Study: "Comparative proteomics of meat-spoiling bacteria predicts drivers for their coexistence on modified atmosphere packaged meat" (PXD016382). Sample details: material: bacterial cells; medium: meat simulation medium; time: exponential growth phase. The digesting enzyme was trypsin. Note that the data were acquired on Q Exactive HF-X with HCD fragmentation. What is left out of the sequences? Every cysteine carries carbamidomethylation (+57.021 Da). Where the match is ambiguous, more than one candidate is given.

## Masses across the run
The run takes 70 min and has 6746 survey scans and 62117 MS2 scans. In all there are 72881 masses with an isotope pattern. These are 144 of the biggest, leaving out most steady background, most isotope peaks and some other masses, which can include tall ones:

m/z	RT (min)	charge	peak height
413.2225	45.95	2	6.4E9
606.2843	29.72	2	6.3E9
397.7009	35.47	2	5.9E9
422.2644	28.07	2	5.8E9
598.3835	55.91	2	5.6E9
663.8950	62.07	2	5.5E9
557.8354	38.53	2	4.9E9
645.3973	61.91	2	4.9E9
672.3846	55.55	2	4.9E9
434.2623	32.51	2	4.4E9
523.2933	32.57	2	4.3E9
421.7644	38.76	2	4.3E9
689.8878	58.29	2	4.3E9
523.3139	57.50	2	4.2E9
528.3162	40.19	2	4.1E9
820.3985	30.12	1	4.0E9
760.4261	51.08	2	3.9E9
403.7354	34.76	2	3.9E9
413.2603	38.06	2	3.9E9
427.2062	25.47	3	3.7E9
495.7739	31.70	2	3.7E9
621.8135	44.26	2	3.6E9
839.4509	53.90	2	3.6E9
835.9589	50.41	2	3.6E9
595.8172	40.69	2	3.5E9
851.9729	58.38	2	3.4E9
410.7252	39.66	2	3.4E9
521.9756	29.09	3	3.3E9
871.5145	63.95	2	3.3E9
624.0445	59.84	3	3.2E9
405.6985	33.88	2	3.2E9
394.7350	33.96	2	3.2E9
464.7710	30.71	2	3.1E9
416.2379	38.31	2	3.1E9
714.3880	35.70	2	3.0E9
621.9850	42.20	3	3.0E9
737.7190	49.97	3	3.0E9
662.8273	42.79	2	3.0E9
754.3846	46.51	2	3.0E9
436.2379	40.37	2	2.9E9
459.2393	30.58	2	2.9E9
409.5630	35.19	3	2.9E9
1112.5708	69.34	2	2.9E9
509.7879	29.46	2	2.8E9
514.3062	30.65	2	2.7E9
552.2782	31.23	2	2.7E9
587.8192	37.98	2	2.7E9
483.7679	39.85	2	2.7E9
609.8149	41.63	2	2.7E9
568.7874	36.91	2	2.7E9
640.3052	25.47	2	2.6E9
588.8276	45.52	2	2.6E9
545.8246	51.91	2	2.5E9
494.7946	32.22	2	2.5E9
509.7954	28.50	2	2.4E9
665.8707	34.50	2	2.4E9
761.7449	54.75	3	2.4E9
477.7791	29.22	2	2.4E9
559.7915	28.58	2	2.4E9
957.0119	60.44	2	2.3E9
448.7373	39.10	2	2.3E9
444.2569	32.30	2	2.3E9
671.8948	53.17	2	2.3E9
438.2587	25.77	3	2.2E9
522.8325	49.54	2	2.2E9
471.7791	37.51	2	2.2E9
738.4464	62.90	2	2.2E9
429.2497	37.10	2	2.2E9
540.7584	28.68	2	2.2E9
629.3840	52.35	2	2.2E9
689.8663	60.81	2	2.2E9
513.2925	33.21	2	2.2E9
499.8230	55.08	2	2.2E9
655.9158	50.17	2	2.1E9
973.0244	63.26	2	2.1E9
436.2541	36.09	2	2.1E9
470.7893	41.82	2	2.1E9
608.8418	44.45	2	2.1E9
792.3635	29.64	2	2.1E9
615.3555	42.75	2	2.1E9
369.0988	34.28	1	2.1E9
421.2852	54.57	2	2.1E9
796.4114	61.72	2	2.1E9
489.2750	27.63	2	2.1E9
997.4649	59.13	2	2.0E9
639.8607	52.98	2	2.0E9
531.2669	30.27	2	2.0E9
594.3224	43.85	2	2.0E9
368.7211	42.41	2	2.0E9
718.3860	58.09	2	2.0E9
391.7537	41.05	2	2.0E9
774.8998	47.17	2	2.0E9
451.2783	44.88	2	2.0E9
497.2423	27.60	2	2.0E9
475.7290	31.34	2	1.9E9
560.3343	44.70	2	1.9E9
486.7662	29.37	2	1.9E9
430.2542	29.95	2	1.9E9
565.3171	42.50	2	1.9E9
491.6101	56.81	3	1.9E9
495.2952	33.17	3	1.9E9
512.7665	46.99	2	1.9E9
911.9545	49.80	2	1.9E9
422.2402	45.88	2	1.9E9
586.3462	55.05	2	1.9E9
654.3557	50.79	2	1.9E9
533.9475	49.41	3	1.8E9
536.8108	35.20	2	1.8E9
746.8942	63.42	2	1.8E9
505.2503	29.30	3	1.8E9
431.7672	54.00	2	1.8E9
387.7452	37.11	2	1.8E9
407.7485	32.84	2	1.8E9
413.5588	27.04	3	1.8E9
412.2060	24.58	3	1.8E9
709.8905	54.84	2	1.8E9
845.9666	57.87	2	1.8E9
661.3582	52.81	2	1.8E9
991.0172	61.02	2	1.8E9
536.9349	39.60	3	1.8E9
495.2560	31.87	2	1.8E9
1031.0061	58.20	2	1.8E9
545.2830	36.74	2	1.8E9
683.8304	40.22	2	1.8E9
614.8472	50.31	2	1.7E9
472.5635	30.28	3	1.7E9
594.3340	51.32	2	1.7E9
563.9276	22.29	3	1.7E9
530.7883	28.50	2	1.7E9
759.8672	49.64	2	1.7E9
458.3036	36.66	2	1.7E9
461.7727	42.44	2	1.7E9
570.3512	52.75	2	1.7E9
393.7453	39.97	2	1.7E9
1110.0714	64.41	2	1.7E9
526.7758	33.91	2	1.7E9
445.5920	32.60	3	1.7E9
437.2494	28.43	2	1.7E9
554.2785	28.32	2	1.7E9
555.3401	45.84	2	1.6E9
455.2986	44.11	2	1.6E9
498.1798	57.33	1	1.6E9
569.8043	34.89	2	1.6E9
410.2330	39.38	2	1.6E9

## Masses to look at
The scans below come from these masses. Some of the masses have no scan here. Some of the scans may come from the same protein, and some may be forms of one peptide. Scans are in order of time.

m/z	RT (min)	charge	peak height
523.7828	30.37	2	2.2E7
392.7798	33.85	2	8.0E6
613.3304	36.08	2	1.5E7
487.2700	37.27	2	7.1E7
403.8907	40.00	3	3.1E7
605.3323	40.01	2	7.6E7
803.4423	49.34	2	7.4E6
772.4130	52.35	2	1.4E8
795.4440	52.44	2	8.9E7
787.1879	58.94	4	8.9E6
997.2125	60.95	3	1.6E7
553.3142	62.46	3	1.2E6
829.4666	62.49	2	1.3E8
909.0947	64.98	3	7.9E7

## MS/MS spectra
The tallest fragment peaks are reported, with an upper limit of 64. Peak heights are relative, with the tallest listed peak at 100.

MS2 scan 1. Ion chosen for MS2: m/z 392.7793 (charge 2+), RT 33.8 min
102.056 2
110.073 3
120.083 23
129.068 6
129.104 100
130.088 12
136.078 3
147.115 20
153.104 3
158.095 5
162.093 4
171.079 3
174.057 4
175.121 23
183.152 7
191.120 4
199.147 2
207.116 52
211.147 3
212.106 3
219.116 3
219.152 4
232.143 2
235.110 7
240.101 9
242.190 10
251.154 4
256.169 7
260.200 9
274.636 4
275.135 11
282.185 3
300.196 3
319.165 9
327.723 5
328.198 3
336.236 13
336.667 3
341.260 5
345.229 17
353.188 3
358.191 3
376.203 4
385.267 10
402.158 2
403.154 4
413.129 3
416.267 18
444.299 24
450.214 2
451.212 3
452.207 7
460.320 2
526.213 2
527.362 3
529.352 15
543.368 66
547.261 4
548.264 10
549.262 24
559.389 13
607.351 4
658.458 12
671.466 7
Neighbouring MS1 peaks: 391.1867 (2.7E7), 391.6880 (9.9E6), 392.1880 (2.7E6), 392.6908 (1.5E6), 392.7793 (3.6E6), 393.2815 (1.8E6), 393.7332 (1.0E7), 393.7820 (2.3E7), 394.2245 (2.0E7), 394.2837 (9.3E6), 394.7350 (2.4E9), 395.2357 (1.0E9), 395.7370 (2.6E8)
Candidate peptides:
1) IKVVIGR | 99%
Source protein: Polyribonucleotide nucleotidyltransferase (pnp, A0AAW8RAW8)
Ion assignments: 158.095 y1-NH3, 175.121 y1, 232.143 y2, 242.190 b2, 327.723 y6-NH3(2+), 328.198 y3-NH3, 336.236 y6(2+), 341.260 b3, 345.229 y3, 444.299 y4, 543.368 y5, 671.466 y6

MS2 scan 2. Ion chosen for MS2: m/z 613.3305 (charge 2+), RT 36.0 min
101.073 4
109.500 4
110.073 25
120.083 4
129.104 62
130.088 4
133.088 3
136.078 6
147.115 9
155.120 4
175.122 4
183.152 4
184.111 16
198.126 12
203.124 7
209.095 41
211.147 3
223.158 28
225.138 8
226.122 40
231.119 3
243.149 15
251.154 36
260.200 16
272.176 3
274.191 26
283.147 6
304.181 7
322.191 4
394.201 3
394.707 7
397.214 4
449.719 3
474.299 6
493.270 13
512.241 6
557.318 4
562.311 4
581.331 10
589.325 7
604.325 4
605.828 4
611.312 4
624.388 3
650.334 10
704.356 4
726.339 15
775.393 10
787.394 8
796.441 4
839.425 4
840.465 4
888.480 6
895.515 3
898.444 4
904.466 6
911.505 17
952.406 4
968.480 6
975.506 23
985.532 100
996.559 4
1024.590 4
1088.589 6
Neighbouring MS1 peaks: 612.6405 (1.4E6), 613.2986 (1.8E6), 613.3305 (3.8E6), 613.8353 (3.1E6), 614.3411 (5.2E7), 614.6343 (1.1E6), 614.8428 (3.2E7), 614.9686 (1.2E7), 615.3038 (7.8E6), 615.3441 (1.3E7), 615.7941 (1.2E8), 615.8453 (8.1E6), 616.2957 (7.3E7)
Candidate peptides:
1) HLASEVGM(ox)LPR | 99%
Source protein: Polyribonucleotide nucleotidyltransferase (pnp, A0AAW8RAW8)
Ion assignments: 110.073 immonium H, 175.122 y1, 223.158 a2, 251.154 b2, 272.176 y2, 304.181 b3-H2O, 322.191 b3, 581.331 parent-CH4SO(2+), 589.325 y5, 604.325 parent-H2O(2+), 840.465 y8-CH4SO, 904.466 y8, 911.505 y9-CH4SO, 975.506 y9, 1024.590 y10-CH4SO, 1088.589 y10
Likely also present: VMTVGDHQLVK (2+), giving 147.115 y1, 231.119 b2, 624.388 y5, 796.441 y7, 895.515 y8, 996.559 y9

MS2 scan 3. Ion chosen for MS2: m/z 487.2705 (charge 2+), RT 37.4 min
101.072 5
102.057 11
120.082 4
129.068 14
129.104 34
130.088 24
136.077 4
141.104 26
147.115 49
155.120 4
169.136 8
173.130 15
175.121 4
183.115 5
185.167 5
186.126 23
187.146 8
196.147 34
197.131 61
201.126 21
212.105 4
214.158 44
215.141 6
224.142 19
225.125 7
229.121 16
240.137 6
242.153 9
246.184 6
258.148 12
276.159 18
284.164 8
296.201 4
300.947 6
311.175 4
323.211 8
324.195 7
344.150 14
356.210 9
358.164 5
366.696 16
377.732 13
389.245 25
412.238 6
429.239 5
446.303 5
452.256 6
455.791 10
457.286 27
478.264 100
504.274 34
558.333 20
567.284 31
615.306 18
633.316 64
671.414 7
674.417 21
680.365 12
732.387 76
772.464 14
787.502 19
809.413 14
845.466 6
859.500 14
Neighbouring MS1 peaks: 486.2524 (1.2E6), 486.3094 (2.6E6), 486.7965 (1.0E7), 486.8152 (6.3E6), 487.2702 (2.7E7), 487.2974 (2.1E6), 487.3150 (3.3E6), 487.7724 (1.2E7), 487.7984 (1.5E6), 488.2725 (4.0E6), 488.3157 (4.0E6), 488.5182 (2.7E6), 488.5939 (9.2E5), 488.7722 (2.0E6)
Candidate peptides:
1) QIVEDLEK | 99%
Source protein: Polyribonucleotide nucleotidyltransferase (pnp, A0AAW8RAW8)
Ion assignments: 101.072 a1, 102.057 immonium E, 129.104 y1-H2O, 130.088 y1-NH3, 147.115 y1, 201.126 internal-VE-CO, 214.158 a2, 224.142 b2-H2O, 225.125 b2-NH3, 229.121 internal-VE, 242.153 b2, 258.148 y2-H2O, 276.159 y2, 323.211 b3-H2O, 324.195 b3-NH3, 344.150 internal-VED, 358.164 internal-EDL, 366.696 y6(2+), 389.245 y3, 452.256 b4-H2O, 478.264 parent-H2O(2+), 504.274 y4, 567.284 b5-H2O, 615.306 y5-H2O, 633.316 y5, 680.365 b6-H2O, 732.387 y6, 809.413 b7-H2O, 845.466 y7

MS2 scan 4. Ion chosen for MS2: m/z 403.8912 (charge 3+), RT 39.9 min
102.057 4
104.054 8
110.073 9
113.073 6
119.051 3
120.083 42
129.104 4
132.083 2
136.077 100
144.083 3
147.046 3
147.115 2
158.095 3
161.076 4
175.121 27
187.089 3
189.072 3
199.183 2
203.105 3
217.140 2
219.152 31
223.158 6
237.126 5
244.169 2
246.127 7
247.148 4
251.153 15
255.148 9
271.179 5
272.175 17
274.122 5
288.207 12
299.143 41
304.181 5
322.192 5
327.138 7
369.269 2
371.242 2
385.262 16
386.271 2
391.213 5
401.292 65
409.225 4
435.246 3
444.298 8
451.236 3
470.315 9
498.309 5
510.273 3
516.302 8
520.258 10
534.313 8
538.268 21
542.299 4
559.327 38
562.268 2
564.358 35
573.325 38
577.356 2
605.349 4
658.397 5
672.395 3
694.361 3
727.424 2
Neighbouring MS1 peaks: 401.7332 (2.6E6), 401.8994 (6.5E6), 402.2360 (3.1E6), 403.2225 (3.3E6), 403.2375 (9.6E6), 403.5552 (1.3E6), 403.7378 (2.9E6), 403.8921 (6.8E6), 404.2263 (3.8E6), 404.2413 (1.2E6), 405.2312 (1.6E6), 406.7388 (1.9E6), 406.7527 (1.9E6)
Compared with scan 2, the neutral mass is about 15.99 Da lighter. Shared peaks include scan 2's b2, b3, y1 and y2. Moved by the same mass: that scan's y5 to 573.325.
Candidate peptides:
1) HLASEVGMLPR | 99%
Source protein: Polyribonucleotide nucleotidyltransferase (pnp, A0AAW8RAW8)
Ion assignments: 102.057 immonium E, 104.054 immonium M, 110.073 immonium H, 158.095 y1-NH3, 175.121 y1, 223.158 a2, 251.153 b2, 255.148 y2-NH3, 272.175 y2, 304.181 b3-H2O, 322.192 b3, 385.262 y3, 391.213 b4-H2O, 409.225 b4, 510.273 a5, 516.302 y4, 520.258 b5-H2O, 538.268 b5, 573.325 y5, 672.395 y6, 694.361 b7

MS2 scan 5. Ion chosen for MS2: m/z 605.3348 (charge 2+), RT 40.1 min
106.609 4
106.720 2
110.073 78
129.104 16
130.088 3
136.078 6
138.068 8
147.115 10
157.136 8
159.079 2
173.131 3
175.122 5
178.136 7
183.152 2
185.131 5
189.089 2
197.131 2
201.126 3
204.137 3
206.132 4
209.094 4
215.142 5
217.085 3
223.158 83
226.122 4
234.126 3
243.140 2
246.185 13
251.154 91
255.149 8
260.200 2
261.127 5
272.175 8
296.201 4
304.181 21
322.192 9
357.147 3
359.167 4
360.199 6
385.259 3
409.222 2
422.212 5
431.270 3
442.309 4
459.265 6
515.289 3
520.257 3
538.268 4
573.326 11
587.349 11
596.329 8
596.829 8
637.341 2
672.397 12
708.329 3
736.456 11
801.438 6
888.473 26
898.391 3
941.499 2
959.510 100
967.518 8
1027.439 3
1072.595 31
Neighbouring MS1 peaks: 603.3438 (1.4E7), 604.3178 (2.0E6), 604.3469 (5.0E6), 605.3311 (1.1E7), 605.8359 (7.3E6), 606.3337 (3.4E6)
The same neutral mass as scan 4, at another charge and at about the same time. The peaks in common include that scan's b3, b4, b5, y1, y2, y3, y5 and y6.
Candidate peptides:
1) HLASEVGMLPR | 99%
Source protein: Polyribonucleotide nucleotidyltransferase (pnp, A0AAW8RAW8)
Ion assignments: 110.073 immonium H, 157.136 internal-LA-CO, 159.079 internal-AS, 175.122 y1, 185.131 internal-LA, 189.089 internal-SE-CO, 217.085 internal-SE, 223.158 a2, 251.154 b2, 255.149 y2-NH3, 272.175 y2, 304.181 b3-H2O, 322.192 b3, 385.259 y3, 409.222 b4, 520.257 b5-H2O, 538.268 b5, 573.326 y5, 596.329 parent-H2O(2+), 596.829 parent-H2O(2+) M+1, 637.341 b6, 672.397 y6, 801.438 y7, 888.473 y8, 941.499 y9-H2O, 959.510 y9, 1072.595 y10

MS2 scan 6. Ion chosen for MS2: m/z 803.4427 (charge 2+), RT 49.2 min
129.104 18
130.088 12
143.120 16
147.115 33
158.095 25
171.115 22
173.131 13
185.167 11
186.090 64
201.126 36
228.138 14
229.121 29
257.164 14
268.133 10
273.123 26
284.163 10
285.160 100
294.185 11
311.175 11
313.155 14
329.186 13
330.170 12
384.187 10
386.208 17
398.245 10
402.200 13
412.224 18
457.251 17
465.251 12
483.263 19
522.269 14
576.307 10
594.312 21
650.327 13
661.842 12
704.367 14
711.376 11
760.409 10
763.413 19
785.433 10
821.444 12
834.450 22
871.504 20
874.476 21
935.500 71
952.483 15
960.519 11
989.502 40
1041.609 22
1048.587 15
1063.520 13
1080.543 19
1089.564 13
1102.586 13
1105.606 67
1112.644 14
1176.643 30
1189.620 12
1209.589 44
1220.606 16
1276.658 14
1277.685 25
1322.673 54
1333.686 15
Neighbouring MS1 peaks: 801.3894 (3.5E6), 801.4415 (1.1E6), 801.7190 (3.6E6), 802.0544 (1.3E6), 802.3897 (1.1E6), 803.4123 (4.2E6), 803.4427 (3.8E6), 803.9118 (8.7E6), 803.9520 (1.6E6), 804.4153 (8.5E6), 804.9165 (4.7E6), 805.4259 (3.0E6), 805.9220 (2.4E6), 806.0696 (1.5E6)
Candidate peptides:
1) VAGTTAGITALQM(ox)DIK | 99%
Source protein: Polyribonucleotide nucleotidyltransferase (pnp, A0AAW8RAW8)
Ion assignments: 129.104 y1-H2O, 130.088 y1-NH3, 143.120 a2, 147.115 y1, 171.115 b2, 228.138 b3, 311.175 b4-H2O, 329.186 b4, 412.224 b5-H2O, 483.263 b6-H2O, 522.269 y4, 650.327 y5, 763.413 y6, 834.450 y7, 871.504 y8-CH4SO, 935.500 y8, 1041.609 y10-CH4SO, 1048.587 y9, 1105.606 y10, 1112.644 y11-CH4SO, 1176.643 y11, 1277.685 y12
Likely also present: NAVIEQMNLHYFK (2+), giving 186.090 b2, 285.160 b3, 294.185 y2, 398.245 b4, 457.251 y3, 594.312 y4, 821.444 y6, 952.483 y7, 1080.543 y8, 1209.589 y9, 1322.673 y10

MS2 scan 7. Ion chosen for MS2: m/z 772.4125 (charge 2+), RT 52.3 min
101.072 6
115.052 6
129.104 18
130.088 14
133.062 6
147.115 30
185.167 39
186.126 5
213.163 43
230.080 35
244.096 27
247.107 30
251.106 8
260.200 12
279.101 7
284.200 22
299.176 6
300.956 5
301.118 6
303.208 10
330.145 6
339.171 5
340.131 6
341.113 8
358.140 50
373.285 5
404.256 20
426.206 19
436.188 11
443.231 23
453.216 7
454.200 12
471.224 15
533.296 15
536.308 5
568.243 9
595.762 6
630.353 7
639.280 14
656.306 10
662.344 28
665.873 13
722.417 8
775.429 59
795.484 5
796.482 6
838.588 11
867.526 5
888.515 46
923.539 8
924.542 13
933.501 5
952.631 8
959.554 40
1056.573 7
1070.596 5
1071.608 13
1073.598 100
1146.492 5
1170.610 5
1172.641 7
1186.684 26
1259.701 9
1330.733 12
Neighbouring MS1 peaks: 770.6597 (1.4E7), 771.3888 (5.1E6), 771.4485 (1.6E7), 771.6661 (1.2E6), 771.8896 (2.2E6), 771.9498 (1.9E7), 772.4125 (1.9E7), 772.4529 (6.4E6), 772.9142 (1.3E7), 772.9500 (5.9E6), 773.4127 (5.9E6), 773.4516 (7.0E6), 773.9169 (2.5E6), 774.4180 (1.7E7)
Candidate peptides:
1) GGDQINAIIEETGVK | 99%
Source protein: Polyribonucleotide nucleotidyltransferase (pnp, A0AAW8RAW8)
Ion assignments: 101.072 immonium Q, 115.052 b2, 129.104 y1-H2O, 130.088 y1-NH3, 147.115 y1, 230.080 b3, 244.096 internal-DQ, 299.176 internal-INA, 301.118 internal-GDQ, 303.208 y3, 330.145 a4, 340.131 b4-H2O, 341.113 b4-NH3, 358.140 b4, 404.256 y4, 443.231 a5, 453.216 b5-H2O, 454.200 b5-NH3, 471.224 b5, 533.296 y5, 568.243 b6-NH3, 639.280 b7-NH3, 656.306 b7, 662.344 y6, 775.429 y7, 888.515 y8, 959.554 y9, 1056.573 y10-NH3, 1073.598 y10, 1186.684 y11

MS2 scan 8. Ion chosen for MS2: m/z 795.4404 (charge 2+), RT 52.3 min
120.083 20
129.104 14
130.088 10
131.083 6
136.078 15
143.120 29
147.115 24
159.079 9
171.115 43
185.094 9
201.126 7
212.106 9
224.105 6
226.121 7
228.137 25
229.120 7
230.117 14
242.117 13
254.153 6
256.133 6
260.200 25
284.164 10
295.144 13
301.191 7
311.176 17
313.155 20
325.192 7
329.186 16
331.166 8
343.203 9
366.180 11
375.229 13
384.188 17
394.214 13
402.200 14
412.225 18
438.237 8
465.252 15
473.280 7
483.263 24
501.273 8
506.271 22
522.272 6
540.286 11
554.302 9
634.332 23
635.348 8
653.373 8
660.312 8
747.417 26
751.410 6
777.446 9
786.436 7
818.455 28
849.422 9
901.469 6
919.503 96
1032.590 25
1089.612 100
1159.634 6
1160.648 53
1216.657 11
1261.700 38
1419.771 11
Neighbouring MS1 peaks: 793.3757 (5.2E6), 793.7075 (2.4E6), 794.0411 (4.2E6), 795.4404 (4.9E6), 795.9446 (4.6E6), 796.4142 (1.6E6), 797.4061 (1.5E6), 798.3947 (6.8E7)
Compared with scan 6, this peptide measures about 16.00 Da lighter. Recurring here: that scan's b2, b3, b4 and y1. Shifted by that mass: that scan's y4 to 506.271, y5 to 634.332, y6 to 747.417, y7 to 818.455, y8 to 919.503.
Candidate peptides:
1) VAGTTAGITALQMDIK | 99%
Source protein: Polyribonucleotide nucleotidyltransferase (pnp, A0AAW8RAW8)
Ion assignments: 129.104 y1-H2O, 130.088 y1-NH3, 131.083 internal-GT-CO, 143.120 a2, 147.115 y1, 159.079 internal-GT, 171.115 b2, 201.126 internal-DI-CO, 212.106 internal-AGT-H2O, 228.137 b3, 229.120 internal-DI, 230.117 internal-AGT, 260.200 y2, 301.191 a4, 311.176 b4-H2O, 329.186 b4, 331.166 internal-AGTT, 343.203 internal-TAGI, 375.229 y3, 412.225 b5-H2O, 473.280 a6, 483.263 b6-H2O, 501.273 b6, 506.271 y4, 540.286 b7-H2O, 634.332 y5, 653.373 b8-H2O, 747.417 y6, 786.436 parent-H2O(2+), 818.455 y7, 919.503 y8, 1032.590 y9, 1089.612 y10, 1160.648 y11, 1261.700 y12, 1419.771 y14

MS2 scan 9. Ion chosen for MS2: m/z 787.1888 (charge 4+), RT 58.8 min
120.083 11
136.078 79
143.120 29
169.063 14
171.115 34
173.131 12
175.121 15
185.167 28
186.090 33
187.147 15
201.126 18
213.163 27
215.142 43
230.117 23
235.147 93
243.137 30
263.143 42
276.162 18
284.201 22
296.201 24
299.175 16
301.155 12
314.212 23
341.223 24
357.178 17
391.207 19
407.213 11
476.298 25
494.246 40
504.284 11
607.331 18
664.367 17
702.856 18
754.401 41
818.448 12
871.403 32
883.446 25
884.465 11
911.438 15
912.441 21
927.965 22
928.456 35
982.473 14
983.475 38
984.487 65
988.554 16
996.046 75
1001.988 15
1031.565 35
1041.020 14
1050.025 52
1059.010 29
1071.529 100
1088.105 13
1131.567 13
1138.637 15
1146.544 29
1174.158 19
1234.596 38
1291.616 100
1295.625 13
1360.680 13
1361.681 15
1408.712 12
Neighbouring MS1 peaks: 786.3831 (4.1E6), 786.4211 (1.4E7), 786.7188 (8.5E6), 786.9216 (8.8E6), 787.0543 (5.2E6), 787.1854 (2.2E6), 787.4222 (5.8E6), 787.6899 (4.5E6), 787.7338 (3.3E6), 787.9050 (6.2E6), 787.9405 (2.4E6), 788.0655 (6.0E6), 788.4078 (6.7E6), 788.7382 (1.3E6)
Candidate peptides:
1) GQTQALSIATLAPLGEHQIIDGLGIEESKR | 90%
Source protein: Polyribonucleotide nucleotidyltransferase (pnp, A0AAW8RAW8)
Ion assignments: 169.063 b2-NH3, 175.121 y1, 186.090 b2, 664.367 y18(3+), 818.448 y7, 988.554 y9, 996.046 y18(2+), 1031.565 y19(2+), 1088.105 y20(2+), 1138.637 y21(2+), 1174.158 y22(2+)
Likely also present: GLIGYSTEFLSMTR (2+), giving 171.115 b2, 284.201 b3, 341.223 b4, 407.213 y3, 494.246 y4, 607.331 y5, 754.401 y6, 883.446 y7, 1071.529 y9, 1234.596 y10, 1291.616 y11

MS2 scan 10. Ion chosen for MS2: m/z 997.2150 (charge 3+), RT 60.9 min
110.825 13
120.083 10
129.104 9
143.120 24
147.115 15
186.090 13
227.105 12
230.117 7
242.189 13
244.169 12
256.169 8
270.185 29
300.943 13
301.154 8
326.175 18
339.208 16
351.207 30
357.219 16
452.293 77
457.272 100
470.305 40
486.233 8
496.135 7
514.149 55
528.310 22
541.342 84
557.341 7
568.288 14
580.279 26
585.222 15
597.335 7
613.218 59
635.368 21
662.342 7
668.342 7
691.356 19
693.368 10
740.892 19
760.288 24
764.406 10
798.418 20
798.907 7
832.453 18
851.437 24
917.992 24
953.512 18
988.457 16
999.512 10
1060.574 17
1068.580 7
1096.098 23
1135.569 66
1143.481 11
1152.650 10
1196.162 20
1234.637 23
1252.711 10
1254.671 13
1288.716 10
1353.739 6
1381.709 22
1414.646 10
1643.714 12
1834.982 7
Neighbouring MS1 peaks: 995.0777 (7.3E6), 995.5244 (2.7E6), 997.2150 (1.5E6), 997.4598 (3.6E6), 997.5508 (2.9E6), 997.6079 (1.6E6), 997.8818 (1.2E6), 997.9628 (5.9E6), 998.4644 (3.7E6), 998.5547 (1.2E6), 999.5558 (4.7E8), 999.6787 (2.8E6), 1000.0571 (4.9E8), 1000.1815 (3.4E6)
Relative to scan 9, this peptide measures about 156.10 Da lighter. Recurring here: that scan's b2. Moved by the same mass, divided by the ion's charge: that scan's y7 to 662.342 (y6 here), y9 to 832.453 (y8 here), y18(2+) to 917.992 (y17(2+) here), y19(2+) to 953.512 (y18(2+) here), y21(2+) to 1060.574 (y20(2+) here).
Candidate peptides:
1) GQTQALSIATLAPLGEHQIIDGLGIEESK | 90%
Source protein: Polyribonucleotide nucleotidyltransferase (pnp, A0AAW8RAW8)
Ion assignments: 129.104 y1-H2O, 147.115 y1, 186.090 b2, 486.233 b5, 662.342 y6, 668.342 b7-H2O, 832.453 y8, 917.992 y17(2+), 953.512 y18(2+), 1060.574 y20(2+), 1096.098 y21(2+), 1152.650 y22(2+), 1196.162 y23(2+), 1252.711 b13, 1834.982 y17

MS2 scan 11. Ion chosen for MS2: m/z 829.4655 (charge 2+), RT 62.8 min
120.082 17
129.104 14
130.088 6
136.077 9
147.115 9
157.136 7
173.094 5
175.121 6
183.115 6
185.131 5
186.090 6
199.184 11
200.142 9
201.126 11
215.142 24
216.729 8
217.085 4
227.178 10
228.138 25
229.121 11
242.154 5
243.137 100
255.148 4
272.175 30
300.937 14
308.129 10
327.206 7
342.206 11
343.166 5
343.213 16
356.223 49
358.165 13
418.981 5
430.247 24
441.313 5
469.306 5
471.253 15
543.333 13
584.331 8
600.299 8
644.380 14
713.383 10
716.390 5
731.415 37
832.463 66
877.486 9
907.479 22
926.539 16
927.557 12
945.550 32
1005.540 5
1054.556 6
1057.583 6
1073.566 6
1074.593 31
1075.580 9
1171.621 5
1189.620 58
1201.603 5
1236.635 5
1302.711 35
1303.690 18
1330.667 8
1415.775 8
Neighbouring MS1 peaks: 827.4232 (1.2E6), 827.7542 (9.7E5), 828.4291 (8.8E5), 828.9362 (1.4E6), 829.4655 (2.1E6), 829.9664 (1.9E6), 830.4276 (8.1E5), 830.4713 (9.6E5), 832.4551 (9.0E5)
Candidate peptides:
1) LEILDELTSTISAPR | 99%
Source protein: Polyribonucleotide nucleotidyltransferase (pnp, A0AAW8RAW8)
Ion assignments: 175.121 y1, 183.115 internal-IS-H2O, 199.184 internal-IL-CO, 201.126 internal-IS, 215.142 a2, 227.178 internal-IL, 229.121 internal-LD, 243.137 b2, 255.148 y2-NH3, 272.175 y2, 342.206 internal-ILD, 343.213 y3, 356.223 b3, 358.165 internal-LDE, 430.247 y4, 441.313 a4, 469.306 b4, 471.253 internal-EILD, 543.333 y5, 584.331 b5, 644.380 y6, 713.383 b6, 731.415 y7, 832.463 y8, 945.550 y9, 1074.593 y10, 1171.621 y11-H2O, 1189.620 y11, 1302.711 y12

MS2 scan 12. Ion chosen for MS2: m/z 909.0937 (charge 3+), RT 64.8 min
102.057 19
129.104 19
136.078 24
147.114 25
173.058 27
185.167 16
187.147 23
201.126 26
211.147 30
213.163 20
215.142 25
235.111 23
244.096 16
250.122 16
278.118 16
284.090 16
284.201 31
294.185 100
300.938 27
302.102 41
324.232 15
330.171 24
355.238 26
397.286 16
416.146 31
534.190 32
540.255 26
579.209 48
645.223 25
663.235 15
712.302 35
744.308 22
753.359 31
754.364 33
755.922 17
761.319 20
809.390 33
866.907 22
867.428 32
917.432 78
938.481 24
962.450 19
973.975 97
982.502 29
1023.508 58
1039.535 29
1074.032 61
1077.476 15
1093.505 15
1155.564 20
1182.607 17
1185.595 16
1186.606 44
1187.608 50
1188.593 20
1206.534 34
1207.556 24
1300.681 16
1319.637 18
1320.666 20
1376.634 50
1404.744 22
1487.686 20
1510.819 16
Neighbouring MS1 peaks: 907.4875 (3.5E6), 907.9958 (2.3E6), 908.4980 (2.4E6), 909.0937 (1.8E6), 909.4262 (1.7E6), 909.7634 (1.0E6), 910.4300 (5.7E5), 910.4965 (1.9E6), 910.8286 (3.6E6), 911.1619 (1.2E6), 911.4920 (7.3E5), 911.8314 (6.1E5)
Candidate peptides:
1) DGENYTVLTDIQGLEDHLGDMDFK | 99%
Source protein: Polyribonucleotide nucleotidyltransferase (pnp, A0AAW8RAW8)
Ion assignments: 102.057 immonium E, 129.104 y1-H2O, 136.078 immonium Y, 147.114 y1, 173.058 b2, 185.167 internal-VL-CO, 187.147 internal-LT-CO, 201.126 internal-TV, 213.163 internal-VL, 215.142 internal-LT, 244.096 internal-EN, 250.122 internal-NY-CO, 278.118 internal-NY, 284.090 b3-H2O, 294.185 y2, 302.102 b3, 330.171 internal-LTD, 416.146 b4, 540.255 y4, 579.209 b5, 663.235 b6-NH3, 712.302 y6, 761.319 b7-H2O, 809.390 y14(2+), 866.907 y15(2+), 917.432 y16(2+), 962.450 y8, 973.975 y17(2+), 1023.508 y18(2+), 1074.032 y19(2+), 1077.476 y9, 1093.505 b20(2+), 1155.564 y20(2+), 1206.534 y10, 1376.634 y12

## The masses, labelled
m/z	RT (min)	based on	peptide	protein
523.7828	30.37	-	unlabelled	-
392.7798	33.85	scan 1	IKVVIGR	pnp
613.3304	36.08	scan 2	HLASEVGM(ox)LPR	pnp
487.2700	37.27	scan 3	QIVEDLEK	pnp
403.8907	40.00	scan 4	HLASEVGMLPR	pnp
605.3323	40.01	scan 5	HLASEVGMLPR	pnp
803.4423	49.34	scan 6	VAGTTAGITALQM(ox)DIK	pnp
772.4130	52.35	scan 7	GGDQINAIIEETGVK	pnp
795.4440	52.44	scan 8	VAGTTAGITALQMDIK	pnp
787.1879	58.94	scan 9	GQTQALSIATLAPLGEHQIIDGLGIEESKR	pnp
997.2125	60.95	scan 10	GQTQALSIATLAPLGEHQIIDGLGIEESK	pnp
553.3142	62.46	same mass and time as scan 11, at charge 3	LEILDELTSTISAPR	pnp
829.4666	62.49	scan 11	LEILDELTSTISAPR	pnp
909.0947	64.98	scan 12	DGENYTVLTDIQGLEDHLGDMDFK	pnp

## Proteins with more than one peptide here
- Scans 1, 2, 3, 4, 5, 6, 7, 8, 9, 10, 11 and 12: 9 peptides of Polyribonucleotide nucleotidyltransferase (pnp, A0AAW8RAW8). These scans cover residues 299-306, 330-340, 350-379, 475-514, 535-549 and 569-590 of its 710 residues.